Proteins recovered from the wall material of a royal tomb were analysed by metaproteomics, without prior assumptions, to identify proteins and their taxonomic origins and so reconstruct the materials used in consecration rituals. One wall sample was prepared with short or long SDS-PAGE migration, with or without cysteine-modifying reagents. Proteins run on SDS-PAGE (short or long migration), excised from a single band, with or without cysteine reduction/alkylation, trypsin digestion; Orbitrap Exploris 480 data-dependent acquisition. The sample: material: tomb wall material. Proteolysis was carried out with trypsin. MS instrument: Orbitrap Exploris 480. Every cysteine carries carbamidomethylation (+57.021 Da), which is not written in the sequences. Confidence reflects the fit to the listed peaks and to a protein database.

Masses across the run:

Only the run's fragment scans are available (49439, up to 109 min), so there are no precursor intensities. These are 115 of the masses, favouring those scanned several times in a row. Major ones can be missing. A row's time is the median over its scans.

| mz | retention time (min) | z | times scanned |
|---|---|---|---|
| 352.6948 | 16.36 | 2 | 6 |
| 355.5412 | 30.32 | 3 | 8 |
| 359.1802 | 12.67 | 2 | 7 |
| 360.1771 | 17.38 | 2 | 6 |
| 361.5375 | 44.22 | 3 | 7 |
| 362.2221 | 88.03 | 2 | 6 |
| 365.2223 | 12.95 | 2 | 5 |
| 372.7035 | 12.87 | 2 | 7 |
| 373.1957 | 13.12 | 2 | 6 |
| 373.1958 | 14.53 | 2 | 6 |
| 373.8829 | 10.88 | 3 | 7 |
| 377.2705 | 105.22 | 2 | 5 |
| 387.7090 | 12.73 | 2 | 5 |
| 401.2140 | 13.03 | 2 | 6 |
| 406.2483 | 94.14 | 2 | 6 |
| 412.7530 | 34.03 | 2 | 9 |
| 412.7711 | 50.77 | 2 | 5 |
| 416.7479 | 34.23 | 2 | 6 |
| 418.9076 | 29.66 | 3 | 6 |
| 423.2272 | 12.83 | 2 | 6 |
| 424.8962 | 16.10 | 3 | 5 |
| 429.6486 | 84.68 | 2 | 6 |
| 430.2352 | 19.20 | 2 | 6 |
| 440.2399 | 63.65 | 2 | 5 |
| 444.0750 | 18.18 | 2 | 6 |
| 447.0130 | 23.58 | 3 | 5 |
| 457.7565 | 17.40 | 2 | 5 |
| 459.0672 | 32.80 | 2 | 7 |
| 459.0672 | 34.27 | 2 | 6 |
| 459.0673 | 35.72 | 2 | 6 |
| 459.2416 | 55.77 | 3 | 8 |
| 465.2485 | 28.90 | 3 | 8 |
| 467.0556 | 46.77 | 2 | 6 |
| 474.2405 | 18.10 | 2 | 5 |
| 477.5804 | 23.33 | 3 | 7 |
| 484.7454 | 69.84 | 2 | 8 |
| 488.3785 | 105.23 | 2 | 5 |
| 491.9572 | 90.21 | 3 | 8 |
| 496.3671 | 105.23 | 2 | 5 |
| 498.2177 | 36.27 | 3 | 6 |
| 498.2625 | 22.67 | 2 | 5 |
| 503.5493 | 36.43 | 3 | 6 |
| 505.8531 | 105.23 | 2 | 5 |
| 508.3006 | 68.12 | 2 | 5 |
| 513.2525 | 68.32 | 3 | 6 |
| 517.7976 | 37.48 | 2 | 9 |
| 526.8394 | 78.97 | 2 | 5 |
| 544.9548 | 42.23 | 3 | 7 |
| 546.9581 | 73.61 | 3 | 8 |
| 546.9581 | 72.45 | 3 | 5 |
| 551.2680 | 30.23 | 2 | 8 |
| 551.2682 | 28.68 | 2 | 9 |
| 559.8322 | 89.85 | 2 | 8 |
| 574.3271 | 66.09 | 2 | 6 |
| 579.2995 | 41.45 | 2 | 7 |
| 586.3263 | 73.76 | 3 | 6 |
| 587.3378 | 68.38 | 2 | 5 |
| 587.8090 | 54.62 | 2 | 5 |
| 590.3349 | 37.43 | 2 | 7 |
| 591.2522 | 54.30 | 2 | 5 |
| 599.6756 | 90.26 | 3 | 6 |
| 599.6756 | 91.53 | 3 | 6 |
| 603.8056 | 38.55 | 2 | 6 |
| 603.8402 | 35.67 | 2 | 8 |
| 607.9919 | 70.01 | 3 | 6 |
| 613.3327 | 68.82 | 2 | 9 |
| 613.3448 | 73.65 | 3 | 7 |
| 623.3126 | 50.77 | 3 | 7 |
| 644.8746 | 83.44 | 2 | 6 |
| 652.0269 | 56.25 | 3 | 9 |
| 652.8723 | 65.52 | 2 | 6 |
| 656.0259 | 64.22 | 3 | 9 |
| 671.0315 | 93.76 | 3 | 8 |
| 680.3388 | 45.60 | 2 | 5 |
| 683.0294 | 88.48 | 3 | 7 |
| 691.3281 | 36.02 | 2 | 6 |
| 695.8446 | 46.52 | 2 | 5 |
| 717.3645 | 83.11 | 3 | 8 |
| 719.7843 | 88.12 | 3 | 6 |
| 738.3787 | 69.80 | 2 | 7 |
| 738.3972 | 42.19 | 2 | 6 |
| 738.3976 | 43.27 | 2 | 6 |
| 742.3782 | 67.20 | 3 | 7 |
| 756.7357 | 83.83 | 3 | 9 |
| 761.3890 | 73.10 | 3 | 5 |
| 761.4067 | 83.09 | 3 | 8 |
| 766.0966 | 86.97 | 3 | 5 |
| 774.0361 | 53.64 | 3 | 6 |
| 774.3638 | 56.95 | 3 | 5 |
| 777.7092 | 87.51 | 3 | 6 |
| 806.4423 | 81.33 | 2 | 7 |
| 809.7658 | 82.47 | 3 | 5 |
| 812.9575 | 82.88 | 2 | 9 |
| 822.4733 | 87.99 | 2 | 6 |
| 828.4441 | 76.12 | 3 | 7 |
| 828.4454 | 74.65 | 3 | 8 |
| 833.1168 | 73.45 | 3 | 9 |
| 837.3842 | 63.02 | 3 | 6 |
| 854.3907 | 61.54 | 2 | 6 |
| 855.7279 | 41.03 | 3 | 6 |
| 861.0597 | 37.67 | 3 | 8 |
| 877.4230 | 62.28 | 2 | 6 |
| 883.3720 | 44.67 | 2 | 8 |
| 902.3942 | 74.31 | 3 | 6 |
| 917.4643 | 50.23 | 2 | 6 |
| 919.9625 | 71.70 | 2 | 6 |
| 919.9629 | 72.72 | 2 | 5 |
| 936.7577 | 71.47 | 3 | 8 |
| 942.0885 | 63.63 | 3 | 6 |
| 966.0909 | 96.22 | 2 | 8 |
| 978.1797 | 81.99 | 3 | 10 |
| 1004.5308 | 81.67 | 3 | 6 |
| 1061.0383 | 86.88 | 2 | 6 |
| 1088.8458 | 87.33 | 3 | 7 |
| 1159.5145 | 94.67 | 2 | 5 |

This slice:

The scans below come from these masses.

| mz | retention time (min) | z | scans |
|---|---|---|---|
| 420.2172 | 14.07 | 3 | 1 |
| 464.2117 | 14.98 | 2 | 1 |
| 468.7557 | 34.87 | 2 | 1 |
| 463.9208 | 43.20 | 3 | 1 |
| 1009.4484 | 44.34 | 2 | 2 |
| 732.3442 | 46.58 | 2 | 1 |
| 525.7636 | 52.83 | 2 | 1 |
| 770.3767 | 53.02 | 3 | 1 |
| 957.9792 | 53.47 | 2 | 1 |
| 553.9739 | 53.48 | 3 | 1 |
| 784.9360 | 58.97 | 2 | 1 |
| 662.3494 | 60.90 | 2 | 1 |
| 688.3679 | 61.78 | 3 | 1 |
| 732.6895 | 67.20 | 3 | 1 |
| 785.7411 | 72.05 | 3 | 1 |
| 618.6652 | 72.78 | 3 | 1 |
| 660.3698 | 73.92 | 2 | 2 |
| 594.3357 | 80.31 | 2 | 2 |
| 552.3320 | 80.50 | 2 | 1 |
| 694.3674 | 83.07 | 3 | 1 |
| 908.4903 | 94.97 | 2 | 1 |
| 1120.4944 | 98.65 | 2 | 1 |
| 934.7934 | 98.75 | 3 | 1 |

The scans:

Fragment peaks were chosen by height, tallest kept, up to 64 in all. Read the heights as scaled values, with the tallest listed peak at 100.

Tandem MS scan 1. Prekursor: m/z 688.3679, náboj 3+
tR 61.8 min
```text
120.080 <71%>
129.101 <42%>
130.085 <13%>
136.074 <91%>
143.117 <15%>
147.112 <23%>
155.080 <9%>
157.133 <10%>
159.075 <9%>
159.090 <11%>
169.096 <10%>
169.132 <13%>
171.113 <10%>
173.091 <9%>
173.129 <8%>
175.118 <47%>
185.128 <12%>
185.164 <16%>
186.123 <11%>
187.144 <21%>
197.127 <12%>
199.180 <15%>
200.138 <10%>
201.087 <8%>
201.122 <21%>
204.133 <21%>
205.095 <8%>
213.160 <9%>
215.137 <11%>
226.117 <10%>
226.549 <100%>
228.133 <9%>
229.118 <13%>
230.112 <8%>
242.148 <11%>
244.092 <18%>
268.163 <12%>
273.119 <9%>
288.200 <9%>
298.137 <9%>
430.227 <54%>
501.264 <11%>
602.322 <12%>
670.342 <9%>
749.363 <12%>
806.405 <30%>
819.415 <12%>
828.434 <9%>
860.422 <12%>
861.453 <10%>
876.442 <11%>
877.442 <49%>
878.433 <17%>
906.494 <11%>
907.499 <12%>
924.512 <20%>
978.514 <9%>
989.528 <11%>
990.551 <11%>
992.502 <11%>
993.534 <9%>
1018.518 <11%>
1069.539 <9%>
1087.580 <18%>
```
Peptide call: ENISKPVVGYVAGFTAPEGK
Certainty: 98%
Runners-up: -
Fragment annotation:
120.080 immonium F
129.101 y1-H2O
130.085 y1-NH3
136.074 immonium Y
143.117 int. VA-CO
147.112 y1
155.080 int. TA-H2O
169.096 int. AP
169.132 int. PV-CO
171.113 int. VA
173.091 int. TA
173.129 int. IS-CO
186.123 y2-H2O
197.127 int. PV
200.138 int. NI-CO
201.122 int. IS
204.133 y2
205.095 int. GF
228.133 int. NI
244.092 b2
298.137 int. APE
430.227 y4
501.264 y5
602.322 y6
806.405 y8
860.422 y9-NH3
877.442 y9
906.494 b9-H2O
907.499 b9-NH3
924.512 b9
1087.580 b10

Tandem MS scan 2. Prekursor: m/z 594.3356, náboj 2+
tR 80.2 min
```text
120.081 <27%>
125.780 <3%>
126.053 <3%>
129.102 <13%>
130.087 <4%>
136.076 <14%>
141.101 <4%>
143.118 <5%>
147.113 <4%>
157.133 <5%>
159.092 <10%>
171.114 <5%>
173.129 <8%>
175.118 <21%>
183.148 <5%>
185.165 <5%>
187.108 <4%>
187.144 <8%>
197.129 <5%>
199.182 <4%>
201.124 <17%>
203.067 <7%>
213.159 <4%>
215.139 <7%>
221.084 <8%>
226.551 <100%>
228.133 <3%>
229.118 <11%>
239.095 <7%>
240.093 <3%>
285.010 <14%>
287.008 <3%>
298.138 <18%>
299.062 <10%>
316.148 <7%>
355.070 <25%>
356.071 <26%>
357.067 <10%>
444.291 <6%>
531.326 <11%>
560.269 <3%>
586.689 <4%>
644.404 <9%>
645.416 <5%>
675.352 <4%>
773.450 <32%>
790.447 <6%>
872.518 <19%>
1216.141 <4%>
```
Peptide call: DSLVELSGVLR
Certainty: 99%
Runners-up: -
Fragment annotation:
175.118 y1
203.067 b2
298.138 b3-H2O
316.148 b3
444.291 y4
531.326 y5
644.404 y6
773.450 y7
872.518 y8

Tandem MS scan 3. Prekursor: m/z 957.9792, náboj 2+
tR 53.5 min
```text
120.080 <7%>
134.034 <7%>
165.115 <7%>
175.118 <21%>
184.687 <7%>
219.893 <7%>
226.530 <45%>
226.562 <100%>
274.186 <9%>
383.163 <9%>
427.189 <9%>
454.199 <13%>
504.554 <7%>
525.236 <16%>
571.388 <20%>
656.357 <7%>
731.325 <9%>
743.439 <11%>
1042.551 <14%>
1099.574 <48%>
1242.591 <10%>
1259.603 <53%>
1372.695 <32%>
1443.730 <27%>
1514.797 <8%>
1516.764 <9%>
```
Peptide call: GGGTGAAALCGGGGQGDALIVR
Certainty: 90%
Runners-up: -
Fragment annotation:
175.118 y1
274.186 y2
383.163 b6-H2O
454.199 b7-H2O
525.236 b8-H2O
571.388 y5
743.439 y7
1042.551 y11
1099.574 y12
1242.591 y13-NH3
1259.603 y13
1372.695 y14
1443.730 y15

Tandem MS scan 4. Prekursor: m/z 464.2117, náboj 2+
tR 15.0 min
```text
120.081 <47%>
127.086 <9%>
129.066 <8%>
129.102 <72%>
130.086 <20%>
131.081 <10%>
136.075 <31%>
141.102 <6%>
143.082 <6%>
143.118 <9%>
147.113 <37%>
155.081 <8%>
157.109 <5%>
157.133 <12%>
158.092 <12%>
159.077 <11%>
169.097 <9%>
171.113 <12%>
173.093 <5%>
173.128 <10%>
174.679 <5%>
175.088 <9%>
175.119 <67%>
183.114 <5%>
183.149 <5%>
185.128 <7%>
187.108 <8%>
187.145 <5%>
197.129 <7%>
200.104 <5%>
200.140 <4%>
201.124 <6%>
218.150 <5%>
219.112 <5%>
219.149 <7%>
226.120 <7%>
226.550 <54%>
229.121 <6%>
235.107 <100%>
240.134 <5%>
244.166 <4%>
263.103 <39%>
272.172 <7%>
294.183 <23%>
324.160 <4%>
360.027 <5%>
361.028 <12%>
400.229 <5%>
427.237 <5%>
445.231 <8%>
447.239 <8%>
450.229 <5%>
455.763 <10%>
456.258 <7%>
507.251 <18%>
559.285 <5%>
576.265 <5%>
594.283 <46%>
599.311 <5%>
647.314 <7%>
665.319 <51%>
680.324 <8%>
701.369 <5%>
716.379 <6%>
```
Peptide call: DFASGTSSR
Certainty: 90%
Runners-up: -
Fragment annotation:
120.081 immonium F
131.081 int. AS-CO
157.109 y1-H2O
158.092 y1-NH3
159.077 int. AS
175.119 y1
219.112 int. FA
235.107 a2
263.103 b2
324.160 y7-H2O++
450.229 y4
507.251 y5
594.283 y6
647.314 y7-H2O
665.319 y7

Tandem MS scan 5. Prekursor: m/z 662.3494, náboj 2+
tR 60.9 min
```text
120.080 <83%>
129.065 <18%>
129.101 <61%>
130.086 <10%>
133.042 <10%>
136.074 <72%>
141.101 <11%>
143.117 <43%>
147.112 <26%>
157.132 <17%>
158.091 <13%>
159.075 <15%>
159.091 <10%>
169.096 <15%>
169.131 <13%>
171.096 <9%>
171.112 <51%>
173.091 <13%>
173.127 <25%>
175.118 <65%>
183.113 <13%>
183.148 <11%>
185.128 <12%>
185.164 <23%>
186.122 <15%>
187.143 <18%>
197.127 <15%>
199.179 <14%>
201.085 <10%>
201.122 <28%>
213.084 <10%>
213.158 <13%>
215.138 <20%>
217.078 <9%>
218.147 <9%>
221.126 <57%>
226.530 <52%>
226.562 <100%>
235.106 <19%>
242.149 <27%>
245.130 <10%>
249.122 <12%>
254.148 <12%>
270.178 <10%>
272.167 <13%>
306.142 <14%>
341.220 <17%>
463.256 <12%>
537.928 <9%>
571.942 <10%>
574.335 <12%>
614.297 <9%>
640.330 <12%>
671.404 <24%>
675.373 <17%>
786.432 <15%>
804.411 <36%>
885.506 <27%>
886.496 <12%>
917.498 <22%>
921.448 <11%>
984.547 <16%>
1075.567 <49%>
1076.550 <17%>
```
Peptide call: TFGTLETLTNAR
Certainty: 99%
Runners-up: -
Fragment annotation:
120.080 immonium F
158.091 y1-NH3
175.118 y1
221.126 a2
249.122 b2
306.142 b3
675.373 y6
804.411 y7
917.498 y8
1075.567 y10

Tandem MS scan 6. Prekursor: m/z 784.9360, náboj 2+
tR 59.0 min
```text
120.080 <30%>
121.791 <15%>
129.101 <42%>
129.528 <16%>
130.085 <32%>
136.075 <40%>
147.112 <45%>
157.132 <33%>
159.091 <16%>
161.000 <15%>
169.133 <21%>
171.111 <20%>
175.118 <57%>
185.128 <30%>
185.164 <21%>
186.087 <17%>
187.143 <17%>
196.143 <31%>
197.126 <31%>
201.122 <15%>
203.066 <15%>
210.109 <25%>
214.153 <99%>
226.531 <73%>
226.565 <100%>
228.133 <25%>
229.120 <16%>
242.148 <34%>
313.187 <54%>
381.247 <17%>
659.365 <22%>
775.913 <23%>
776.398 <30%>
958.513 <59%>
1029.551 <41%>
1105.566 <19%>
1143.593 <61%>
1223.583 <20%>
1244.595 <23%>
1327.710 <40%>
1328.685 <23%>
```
Peptide call: QIAINAGLEGGVVAEK
Certainty: 90%
Runners-up: -
Fragment annotation:
129.101 y1-H2O
130.085 y1-NH3
147.112 y1
214.153 a2
242.148 b2
313.187 b3
659.365 y7
958.513 y10
1029.551 y11
1143.593 y12
1327.710 y14

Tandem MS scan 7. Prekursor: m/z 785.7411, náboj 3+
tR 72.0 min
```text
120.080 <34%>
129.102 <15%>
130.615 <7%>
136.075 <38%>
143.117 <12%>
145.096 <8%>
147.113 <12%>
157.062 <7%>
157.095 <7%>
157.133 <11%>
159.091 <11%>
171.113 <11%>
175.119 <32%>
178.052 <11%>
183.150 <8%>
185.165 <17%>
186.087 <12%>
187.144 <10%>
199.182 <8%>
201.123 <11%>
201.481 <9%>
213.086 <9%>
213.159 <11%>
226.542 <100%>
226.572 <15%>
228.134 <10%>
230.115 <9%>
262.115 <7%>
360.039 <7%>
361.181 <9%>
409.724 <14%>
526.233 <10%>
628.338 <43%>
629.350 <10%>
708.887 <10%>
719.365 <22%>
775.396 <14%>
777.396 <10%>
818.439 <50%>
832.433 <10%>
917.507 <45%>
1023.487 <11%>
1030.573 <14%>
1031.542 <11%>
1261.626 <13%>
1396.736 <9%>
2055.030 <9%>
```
Peptide call: unknown

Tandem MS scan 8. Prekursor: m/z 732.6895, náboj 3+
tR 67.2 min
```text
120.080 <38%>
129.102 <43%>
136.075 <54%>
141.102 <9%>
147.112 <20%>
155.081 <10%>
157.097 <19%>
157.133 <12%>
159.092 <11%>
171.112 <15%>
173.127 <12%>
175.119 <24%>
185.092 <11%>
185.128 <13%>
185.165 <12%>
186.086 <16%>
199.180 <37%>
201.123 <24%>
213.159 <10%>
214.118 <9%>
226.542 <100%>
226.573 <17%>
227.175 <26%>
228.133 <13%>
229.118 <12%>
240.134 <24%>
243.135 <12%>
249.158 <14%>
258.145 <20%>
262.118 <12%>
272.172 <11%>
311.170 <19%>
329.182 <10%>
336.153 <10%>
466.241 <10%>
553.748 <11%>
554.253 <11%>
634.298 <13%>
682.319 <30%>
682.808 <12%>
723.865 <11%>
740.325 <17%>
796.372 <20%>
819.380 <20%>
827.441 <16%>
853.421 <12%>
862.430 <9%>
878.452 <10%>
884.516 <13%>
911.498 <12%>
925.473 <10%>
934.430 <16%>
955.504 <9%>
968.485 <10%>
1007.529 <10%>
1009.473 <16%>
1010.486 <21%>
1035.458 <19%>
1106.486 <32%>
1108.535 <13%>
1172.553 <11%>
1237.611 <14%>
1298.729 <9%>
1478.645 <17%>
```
Peptide call: GVTAYIIDTGVATDHSEFSGR
Certainty: 99%
Runners-up: -
Fragment annotation:
120.080 immonium F
129.102 a2
136.075 immonium Y
157.097 b2
175.119 y1
228.133 int. GVA
240.134 b3-H2O
258.145 b3
311.170 b4-H2O
329.182 b4
336.153 int. TAY
466.241 y4
553.748 y10++
554.253 y10++ isotope
682.319 y6
796.372 y15++
819.380 y7
1035.458 y9
1106.486 y10
1478.645 y14

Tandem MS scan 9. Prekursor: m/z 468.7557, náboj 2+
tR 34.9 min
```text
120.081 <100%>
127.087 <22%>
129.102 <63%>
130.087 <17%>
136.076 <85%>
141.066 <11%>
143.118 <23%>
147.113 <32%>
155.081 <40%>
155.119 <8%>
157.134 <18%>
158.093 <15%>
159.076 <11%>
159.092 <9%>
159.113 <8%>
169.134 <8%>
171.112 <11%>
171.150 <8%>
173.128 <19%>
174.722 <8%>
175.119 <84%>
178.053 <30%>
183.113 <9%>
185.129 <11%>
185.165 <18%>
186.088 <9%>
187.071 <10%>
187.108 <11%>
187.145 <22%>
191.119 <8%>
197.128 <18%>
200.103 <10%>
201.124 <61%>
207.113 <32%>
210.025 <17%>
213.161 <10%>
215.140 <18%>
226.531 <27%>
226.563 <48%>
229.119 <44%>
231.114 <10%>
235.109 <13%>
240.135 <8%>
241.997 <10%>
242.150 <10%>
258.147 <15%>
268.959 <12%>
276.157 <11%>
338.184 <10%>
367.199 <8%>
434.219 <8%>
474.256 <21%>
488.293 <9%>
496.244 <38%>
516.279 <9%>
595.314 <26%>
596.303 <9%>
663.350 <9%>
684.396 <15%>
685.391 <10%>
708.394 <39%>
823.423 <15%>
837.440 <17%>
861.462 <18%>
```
Peptide call: VELVGYEK
Certainty: 99%
Runners-up: -
Fragment annotation:
129.102 y1-H2O
130.087 y1-NH3
136.076 immonium Y
147.113 y1
201.124 a2
229.119 b2
258.147 y2-H2O
276.157 y2
496.244 y4
595.314 y5
708.394 y6
837.440 y7

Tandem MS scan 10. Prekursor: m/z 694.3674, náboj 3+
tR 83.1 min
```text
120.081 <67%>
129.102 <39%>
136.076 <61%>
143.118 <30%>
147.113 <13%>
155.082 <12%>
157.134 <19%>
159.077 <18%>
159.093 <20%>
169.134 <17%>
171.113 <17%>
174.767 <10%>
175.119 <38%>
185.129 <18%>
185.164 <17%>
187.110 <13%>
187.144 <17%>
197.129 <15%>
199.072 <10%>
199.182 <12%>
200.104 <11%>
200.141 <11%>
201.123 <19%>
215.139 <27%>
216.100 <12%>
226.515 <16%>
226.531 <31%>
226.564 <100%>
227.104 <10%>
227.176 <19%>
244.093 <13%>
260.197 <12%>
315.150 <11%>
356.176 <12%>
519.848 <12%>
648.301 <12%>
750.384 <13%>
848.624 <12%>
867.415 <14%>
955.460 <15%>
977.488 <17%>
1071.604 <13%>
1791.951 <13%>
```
Peptide call: not identified

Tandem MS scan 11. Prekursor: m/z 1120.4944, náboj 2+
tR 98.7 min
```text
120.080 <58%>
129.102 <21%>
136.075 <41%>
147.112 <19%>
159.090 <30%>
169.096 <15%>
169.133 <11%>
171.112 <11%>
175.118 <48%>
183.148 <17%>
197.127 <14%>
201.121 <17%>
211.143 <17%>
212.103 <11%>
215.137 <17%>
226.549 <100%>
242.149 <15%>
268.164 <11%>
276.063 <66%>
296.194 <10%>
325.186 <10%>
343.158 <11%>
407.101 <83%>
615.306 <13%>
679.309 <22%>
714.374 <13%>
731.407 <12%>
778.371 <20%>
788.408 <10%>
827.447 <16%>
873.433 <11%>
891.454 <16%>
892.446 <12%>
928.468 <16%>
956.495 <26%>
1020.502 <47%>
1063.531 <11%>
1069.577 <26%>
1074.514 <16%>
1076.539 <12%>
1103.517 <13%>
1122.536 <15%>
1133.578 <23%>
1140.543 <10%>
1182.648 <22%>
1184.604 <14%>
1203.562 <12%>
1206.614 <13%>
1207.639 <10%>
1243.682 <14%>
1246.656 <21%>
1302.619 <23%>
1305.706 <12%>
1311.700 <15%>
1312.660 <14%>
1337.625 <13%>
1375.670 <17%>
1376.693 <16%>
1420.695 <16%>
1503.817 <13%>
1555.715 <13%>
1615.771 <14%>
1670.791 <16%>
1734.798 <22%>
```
Peptide call: CDMVDDEELIELVEM(+15.99)EVR
Certainty: 99%
Runners-up: -
Fragment annotation:
175.118 y1
276.063 b2
407.101 b3
615.306 y5-CH4SO
679.309 y5
714.374 y6-CH4SO
778.371 y6
891.454 y7
956.495 y8-CH4SO
1020.502 y8
1069.577 y9-CH4SO
1133.578 y9
1246.656 y10
1311.700 y11-CH4SO
1670.791 y14-CH4SO
1734.798 y14

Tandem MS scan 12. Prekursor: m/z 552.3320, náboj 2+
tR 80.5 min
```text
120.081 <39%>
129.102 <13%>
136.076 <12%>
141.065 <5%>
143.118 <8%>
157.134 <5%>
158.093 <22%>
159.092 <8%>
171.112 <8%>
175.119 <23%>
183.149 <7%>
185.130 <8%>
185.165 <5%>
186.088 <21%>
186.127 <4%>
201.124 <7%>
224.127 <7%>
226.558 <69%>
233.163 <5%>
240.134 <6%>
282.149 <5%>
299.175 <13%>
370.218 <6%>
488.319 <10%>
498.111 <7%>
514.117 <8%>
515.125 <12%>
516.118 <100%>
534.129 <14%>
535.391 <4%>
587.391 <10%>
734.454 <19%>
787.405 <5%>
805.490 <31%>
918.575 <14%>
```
Peptide call: unassigned

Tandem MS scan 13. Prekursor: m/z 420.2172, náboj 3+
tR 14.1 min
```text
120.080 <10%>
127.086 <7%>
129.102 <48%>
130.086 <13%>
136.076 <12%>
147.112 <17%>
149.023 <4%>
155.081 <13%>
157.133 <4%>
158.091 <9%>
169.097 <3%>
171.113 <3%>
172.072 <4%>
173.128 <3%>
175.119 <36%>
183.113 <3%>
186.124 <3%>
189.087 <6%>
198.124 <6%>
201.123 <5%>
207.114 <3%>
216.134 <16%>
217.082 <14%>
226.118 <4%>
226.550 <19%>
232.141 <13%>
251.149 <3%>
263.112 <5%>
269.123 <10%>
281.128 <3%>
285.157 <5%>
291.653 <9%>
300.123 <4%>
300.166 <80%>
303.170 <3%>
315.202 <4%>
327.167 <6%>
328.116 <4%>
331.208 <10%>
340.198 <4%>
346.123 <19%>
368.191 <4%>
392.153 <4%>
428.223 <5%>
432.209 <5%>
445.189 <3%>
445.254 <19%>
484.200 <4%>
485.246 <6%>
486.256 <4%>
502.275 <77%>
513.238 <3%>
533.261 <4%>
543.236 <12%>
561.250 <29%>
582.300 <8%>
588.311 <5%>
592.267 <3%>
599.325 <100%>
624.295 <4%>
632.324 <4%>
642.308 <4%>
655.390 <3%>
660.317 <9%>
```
Peptide call: SLSGSEVSLHSR
Certainty: 45%
Runners-up: -
Fragment annotation:
158.091 y1-NH3
173.128 a2
175.119 y1
183.113 b2-H2O
189.087 int. SE-CO
201.123 b2
217.082 int. SE
251.149 int. LH
291.653 y5-NH3++
300.166 y5++
327.167 b4-H2O
432.209 b5
543.236 b6-H2O
561.250 b6
582.300 y5-NH3
599.325 y5
632.324 a7
642.308 b7-H2O
660.317 b7

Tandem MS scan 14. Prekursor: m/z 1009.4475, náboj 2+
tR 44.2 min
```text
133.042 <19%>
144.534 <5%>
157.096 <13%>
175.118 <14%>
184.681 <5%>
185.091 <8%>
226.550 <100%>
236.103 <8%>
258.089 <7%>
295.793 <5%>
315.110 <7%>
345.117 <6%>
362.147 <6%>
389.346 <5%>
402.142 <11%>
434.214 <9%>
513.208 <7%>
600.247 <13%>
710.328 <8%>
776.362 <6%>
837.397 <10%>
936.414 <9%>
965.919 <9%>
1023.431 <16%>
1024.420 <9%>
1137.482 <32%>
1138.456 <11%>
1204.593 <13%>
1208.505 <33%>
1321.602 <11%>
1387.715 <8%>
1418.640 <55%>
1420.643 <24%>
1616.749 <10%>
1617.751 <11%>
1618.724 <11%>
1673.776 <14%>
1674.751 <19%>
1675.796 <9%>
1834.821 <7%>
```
Peptide call: SPCGPTPLANSCNEVCVR
Certainty: 99%
Runners-up: -
Fragment annotation:
133.042 immonium C(cam)
157.096 a2
175.118 y1
185.091 b2
258.089 int. PC
315.110 int. PCG
345.117 b3
402.142 b4
434.214 y3
513.208 int. PCGPT
600.247 b6
776.362 y6
837.397 y15++
936.414 y7
965.919 y17++
1023.431 y8
1137.482 y9
1208.505 y10
1321.602 y11
1418.640 y12
1616.749 y14
1617.751 y14 isotope
1673.776 y15

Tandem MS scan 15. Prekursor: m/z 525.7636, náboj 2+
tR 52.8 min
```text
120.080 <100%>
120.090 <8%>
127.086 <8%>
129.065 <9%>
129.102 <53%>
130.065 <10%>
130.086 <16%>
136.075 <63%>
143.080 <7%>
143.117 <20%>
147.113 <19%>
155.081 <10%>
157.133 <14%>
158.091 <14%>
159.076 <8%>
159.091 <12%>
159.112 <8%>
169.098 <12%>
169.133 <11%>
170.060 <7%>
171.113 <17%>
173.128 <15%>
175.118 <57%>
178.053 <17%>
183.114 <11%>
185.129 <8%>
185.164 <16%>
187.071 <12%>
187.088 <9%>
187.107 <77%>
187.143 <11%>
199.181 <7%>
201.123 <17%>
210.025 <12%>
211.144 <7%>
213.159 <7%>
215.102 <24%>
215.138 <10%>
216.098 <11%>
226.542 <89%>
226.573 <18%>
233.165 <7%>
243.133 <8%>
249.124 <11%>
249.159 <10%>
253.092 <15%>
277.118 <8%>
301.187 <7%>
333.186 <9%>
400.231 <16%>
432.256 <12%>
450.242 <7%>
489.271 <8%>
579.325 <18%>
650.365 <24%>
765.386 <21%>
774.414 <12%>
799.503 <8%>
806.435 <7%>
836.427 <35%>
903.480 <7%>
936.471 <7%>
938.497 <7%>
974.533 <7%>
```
Peptide call: DVADAFVTGR
Certainty: 99%
Runners-up: -
Fragment annotation:
120.080 immonium F
158.091 y1-NH3
175.118 y1
187.107 a2
215.102 b2
333.186 y3
432.256 y4
579.325 y5
650.365 y6
765.386 y7
836.427 y8

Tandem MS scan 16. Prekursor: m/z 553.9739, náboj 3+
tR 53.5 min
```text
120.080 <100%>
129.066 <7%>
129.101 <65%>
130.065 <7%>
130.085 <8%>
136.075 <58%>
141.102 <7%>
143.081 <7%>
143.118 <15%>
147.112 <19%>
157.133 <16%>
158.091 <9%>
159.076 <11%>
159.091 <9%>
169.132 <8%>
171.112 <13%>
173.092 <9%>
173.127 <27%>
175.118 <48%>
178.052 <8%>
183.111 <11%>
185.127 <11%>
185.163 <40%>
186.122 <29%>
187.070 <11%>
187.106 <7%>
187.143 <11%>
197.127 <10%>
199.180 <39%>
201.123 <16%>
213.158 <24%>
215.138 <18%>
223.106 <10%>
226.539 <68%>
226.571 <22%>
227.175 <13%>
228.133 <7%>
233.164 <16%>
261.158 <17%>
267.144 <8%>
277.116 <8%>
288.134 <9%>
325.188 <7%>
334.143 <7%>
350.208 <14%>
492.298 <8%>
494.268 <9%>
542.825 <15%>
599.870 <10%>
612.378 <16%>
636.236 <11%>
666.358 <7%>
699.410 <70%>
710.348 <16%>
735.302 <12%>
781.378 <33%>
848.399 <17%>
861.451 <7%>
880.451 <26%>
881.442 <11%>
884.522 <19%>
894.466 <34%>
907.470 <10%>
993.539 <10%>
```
Peptide call: EGFELTVGKPQVVTR
Certainty: 99%
Runners-up: -
Fragment annotation:
120.080 immonium F
158.091 y1-NH3
159.076 a2
175.118 y1
187.070 b2
334.143 b3
350.208 y6++
492.298 y9++
542.825 y10++
699.410 y6
884.522 y8

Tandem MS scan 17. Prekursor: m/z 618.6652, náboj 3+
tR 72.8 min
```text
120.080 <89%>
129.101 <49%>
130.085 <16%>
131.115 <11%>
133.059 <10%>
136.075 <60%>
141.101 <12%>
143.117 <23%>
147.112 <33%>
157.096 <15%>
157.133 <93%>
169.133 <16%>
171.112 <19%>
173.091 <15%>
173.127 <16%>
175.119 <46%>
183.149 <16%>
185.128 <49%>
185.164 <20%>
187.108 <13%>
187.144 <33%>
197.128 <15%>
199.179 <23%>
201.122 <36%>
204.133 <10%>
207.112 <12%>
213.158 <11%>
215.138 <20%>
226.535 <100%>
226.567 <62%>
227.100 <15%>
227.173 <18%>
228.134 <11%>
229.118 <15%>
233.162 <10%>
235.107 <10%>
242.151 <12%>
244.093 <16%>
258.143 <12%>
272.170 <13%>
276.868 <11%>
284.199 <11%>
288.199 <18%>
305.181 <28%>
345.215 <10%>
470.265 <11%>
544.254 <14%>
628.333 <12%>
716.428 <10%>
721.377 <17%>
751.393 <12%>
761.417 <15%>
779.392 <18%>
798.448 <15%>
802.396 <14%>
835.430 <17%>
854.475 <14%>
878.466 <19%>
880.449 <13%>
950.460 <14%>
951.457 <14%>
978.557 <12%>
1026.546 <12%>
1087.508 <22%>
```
Peptide call: ALLDAGLLHGDCLTVTGK
Certainty: 90%
Runners-up: -
Fragment annotation:
129.101 y1-H2O
130.085 y1-NH3
147.112 y1
157.133 a2
185.128 b2
187.108 y2-NH3
204.133 y2
242.151 int. AGL
244.093 int. DAG
258.143 int. VTG
305.181 y3
544.254 y10++
721.377 y14++
835.430 y16++
950.460 y9
951.457 y9 isotope
1087.508 y10

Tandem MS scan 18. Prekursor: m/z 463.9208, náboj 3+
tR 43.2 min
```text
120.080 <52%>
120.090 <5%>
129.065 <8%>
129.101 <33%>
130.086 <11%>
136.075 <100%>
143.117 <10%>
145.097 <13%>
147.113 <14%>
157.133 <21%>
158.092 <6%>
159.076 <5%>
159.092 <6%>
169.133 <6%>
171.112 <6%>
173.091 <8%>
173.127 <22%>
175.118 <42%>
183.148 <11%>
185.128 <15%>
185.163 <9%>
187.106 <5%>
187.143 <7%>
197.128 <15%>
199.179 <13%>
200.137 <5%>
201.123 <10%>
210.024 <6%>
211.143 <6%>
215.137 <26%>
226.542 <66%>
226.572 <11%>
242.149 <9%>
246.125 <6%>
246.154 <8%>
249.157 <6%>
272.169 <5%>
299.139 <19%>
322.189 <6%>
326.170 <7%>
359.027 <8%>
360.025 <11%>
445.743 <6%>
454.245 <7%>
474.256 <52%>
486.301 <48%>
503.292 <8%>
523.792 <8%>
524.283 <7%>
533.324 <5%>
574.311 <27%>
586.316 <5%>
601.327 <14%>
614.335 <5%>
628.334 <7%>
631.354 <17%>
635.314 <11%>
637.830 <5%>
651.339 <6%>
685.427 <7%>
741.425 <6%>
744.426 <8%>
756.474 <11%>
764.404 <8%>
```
Peptide call: EITVGVRPESFR
Certainty: 99%
Runners-up: -
Fragment annotation:
120.080 immonium F
158.092 y1-NH3
175.118 y1
215.137 a2
322.189 y2
326.170 b3-H2O
445.743 y7++
474.256 y8++
523.792 y9++
574.311 y10++
635.314 y5

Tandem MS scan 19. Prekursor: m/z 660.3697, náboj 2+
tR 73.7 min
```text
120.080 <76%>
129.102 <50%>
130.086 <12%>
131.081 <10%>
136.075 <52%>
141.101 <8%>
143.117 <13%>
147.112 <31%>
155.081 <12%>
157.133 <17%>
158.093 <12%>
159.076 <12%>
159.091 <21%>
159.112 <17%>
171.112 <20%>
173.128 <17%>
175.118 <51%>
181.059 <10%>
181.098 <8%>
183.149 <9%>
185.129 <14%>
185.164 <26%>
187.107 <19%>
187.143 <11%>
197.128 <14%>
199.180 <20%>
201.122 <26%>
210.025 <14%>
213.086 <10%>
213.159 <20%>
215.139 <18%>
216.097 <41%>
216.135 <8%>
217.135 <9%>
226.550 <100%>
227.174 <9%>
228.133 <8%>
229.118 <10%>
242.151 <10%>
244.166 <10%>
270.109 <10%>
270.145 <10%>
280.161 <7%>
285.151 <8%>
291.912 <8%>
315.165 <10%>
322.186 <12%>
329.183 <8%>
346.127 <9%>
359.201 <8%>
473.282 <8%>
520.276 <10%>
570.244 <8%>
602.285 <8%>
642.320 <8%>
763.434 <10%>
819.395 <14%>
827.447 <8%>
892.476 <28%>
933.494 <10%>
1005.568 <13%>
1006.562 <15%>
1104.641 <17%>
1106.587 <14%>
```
Peptide call: SQVLDTIQLFR
Certainty: 70%
Runners-up: -
Fragment annotation:
120.080 immonium F
158.093 y1-NH3
175.118 y1
216.097 b2
315.165 b3
322.186 y2
892.476 y7
1005.568 y8
1104.641 y9

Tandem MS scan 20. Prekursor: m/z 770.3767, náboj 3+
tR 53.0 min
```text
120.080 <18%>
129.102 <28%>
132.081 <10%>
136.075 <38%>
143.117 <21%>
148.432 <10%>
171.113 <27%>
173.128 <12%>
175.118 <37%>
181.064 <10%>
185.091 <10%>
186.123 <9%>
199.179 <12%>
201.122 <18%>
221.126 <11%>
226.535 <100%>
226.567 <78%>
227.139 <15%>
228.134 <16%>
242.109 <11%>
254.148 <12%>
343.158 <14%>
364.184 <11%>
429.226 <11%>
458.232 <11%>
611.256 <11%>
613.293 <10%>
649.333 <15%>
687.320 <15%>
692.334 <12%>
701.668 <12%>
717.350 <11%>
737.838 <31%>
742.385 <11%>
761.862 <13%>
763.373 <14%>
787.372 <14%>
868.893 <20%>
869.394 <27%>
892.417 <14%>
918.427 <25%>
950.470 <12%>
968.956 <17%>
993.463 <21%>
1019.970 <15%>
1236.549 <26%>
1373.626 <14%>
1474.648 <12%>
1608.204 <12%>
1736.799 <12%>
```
Peptide call: LGTTTVYVTHDQTEAMTLGDR
Certainty: 99%
Runners-up: -
Fragment annotation:
136.075 immonium Y
143.117 a2
171.113 b2
173.128 int. TV-CO
175.118 y1
201.122 int. TV
254.148 b3-H2O
364.184 int. TVY
687.320 y12++
692.334 y6
737.838 y13++
763.373 y7
787.372 y14++
868.893 y15++
869.394 y15++ isotope
892.417 y8
918.427 y16++
968.956 y17++
993.463 y9
1236.549 y11
1373.626 y12
1474.648 y13
1736.799 y15

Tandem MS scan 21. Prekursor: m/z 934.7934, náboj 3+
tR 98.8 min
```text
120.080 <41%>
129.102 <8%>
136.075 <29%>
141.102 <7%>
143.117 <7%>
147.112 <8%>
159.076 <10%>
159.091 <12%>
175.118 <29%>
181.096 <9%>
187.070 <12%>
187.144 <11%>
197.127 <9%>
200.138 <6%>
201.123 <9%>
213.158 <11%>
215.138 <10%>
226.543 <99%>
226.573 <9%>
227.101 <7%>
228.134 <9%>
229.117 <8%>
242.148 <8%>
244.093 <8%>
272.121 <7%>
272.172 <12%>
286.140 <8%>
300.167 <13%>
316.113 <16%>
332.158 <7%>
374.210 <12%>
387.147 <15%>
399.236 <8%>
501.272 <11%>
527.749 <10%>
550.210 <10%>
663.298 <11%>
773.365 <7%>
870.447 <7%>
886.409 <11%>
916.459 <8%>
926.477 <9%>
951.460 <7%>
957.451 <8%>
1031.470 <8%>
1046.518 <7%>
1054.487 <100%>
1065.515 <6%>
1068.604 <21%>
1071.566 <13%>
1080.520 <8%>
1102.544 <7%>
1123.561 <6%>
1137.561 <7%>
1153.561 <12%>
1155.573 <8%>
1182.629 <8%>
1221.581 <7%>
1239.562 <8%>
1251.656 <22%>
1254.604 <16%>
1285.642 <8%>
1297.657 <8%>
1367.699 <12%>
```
Peptide call: DAEAYLGETVTDAVITVPAYFSDAQR
Certainty: 90%
Runners-up: -
Fragment annotation:
120.080 immonium F
136.075 immonium Y
159.076 a2
175.118 y1
187.070 b2
187.144 int. IT-CO
197.127 int. VP
201.123 int. TV
213.158 int. VI
215.138 int. IT
272.121 int. AEA
286.140 int. DAV
316.113 b3
332.158 int. PAY
374.210 y3
387.147 b4
527.749 y9++
550.210 b5
663.298 b6
886.409 y7
957.451 y8
1031.470 b10-H2O
1054.487 y9
1153.561 y10
1254.604 y11
1367.699 y12

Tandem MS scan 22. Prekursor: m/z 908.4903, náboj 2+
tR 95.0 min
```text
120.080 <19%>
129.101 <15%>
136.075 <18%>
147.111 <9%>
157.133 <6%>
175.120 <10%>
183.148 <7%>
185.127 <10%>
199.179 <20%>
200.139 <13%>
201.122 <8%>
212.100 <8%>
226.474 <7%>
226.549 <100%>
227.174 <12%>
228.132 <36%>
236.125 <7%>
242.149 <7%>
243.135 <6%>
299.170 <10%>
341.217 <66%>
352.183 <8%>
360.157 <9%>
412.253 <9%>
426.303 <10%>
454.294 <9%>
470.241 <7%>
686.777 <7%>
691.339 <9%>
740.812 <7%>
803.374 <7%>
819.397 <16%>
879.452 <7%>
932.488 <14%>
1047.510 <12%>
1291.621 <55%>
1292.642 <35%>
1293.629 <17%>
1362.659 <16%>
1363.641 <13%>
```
Peptide call: IINIAPFDIGAMANVEK
Certainty: 99%
Runners-up: -
Fragment annotation:
120.080 immonium F
129.101 y1-H2O
147.111 y1
199.179 a2
227.174 b2
242.149 int. IGA
299.170 int. NIA
341.217 b3
412.253 int. INIA
426.303 a4
454.294 b4
691.339 y6
819.397 y8
932.488 y9
1047.510 y10
1291.621 y12
1362.659 y13

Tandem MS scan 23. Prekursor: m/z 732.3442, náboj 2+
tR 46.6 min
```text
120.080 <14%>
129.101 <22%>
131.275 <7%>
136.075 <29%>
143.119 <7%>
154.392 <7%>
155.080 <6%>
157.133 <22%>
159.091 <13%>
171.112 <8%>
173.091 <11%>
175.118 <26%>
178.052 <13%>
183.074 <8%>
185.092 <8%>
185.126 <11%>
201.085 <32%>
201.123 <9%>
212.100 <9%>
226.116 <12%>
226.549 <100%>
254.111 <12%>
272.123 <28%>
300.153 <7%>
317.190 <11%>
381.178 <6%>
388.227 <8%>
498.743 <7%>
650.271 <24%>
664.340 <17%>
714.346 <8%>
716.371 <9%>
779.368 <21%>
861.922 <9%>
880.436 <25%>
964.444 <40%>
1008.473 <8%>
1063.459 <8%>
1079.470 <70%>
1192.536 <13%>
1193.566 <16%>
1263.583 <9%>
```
Peptide call: EAAIDGQDFEAAAR
Certainty: 99%
Runners-up: -
Fragment annotation:
120.080 immonium F
157.133 int. AI-CO
173.091 a2
175.118 y1
183.074 b2-H2O
185.126 int. AI
201.085 b2
254.111 b3-H2O
272.123 b3
300.153 int. AID
317.190 y3
381.178 y7-H2O++
388.227 y4
664.340 y6
779.368 y7
964.444 y9
1079.470 y10
1192.536 y11
1263.583 y12

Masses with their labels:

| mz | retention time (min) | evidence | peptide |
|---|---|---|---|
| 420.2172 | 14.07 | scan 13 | SLSGSEVSLHSR (only a guess) |
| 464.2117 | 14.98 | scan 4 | DFASGTSSR |
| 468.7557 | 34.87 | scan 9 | VELVGYEK |
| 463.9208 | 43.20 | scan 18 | EITVGVRPESFR |
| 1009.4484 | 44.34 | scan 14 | SPCGPTPLANSCNEVCVR |
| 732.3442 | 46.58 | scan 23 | EAAIDGQDFEAAAR |
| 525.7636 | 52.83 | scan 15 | DVADAFVTGR |
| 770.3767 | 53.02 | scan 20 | LGTTTVYVTHDQTEAMTLGDR |
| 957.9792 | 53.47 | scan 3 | GGGTGAAALCGGGGQGDALIVR |
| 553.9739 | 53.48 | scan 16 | EGFELTVGKPQVVTR |
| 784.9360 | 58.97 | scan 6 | QIAINAGLEGGVVAEK |
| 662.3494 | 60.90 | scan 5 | TFGTLETLTNAR |
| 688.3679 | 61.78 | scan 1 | ENISKPVVGYVAGFTAPEGK |
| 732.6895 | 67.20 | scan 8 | GVTAYIIDTGVATDHSEFSGR |
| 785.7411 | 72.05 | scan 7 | unassigned |
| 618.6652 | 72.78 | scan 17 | ALLDAGLLHGDCLTVTGK |
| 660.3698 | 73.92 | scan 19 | SQVLDTIQLFR (uncertain) |
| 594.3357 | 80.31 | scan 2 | DSLVELSGVLR |
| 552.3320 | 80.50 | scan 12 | unassigned |
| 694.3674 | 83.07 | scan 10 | unassigned |
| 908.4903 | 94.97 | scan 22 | IINIAPFDIGAMANVEK |
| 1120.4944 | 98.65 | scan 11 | CDMVDDEELIELVEM(+15.99)EVR |
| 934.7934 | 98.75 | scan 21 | DAEAYLGETVTDAVITVPAYFSDAQR |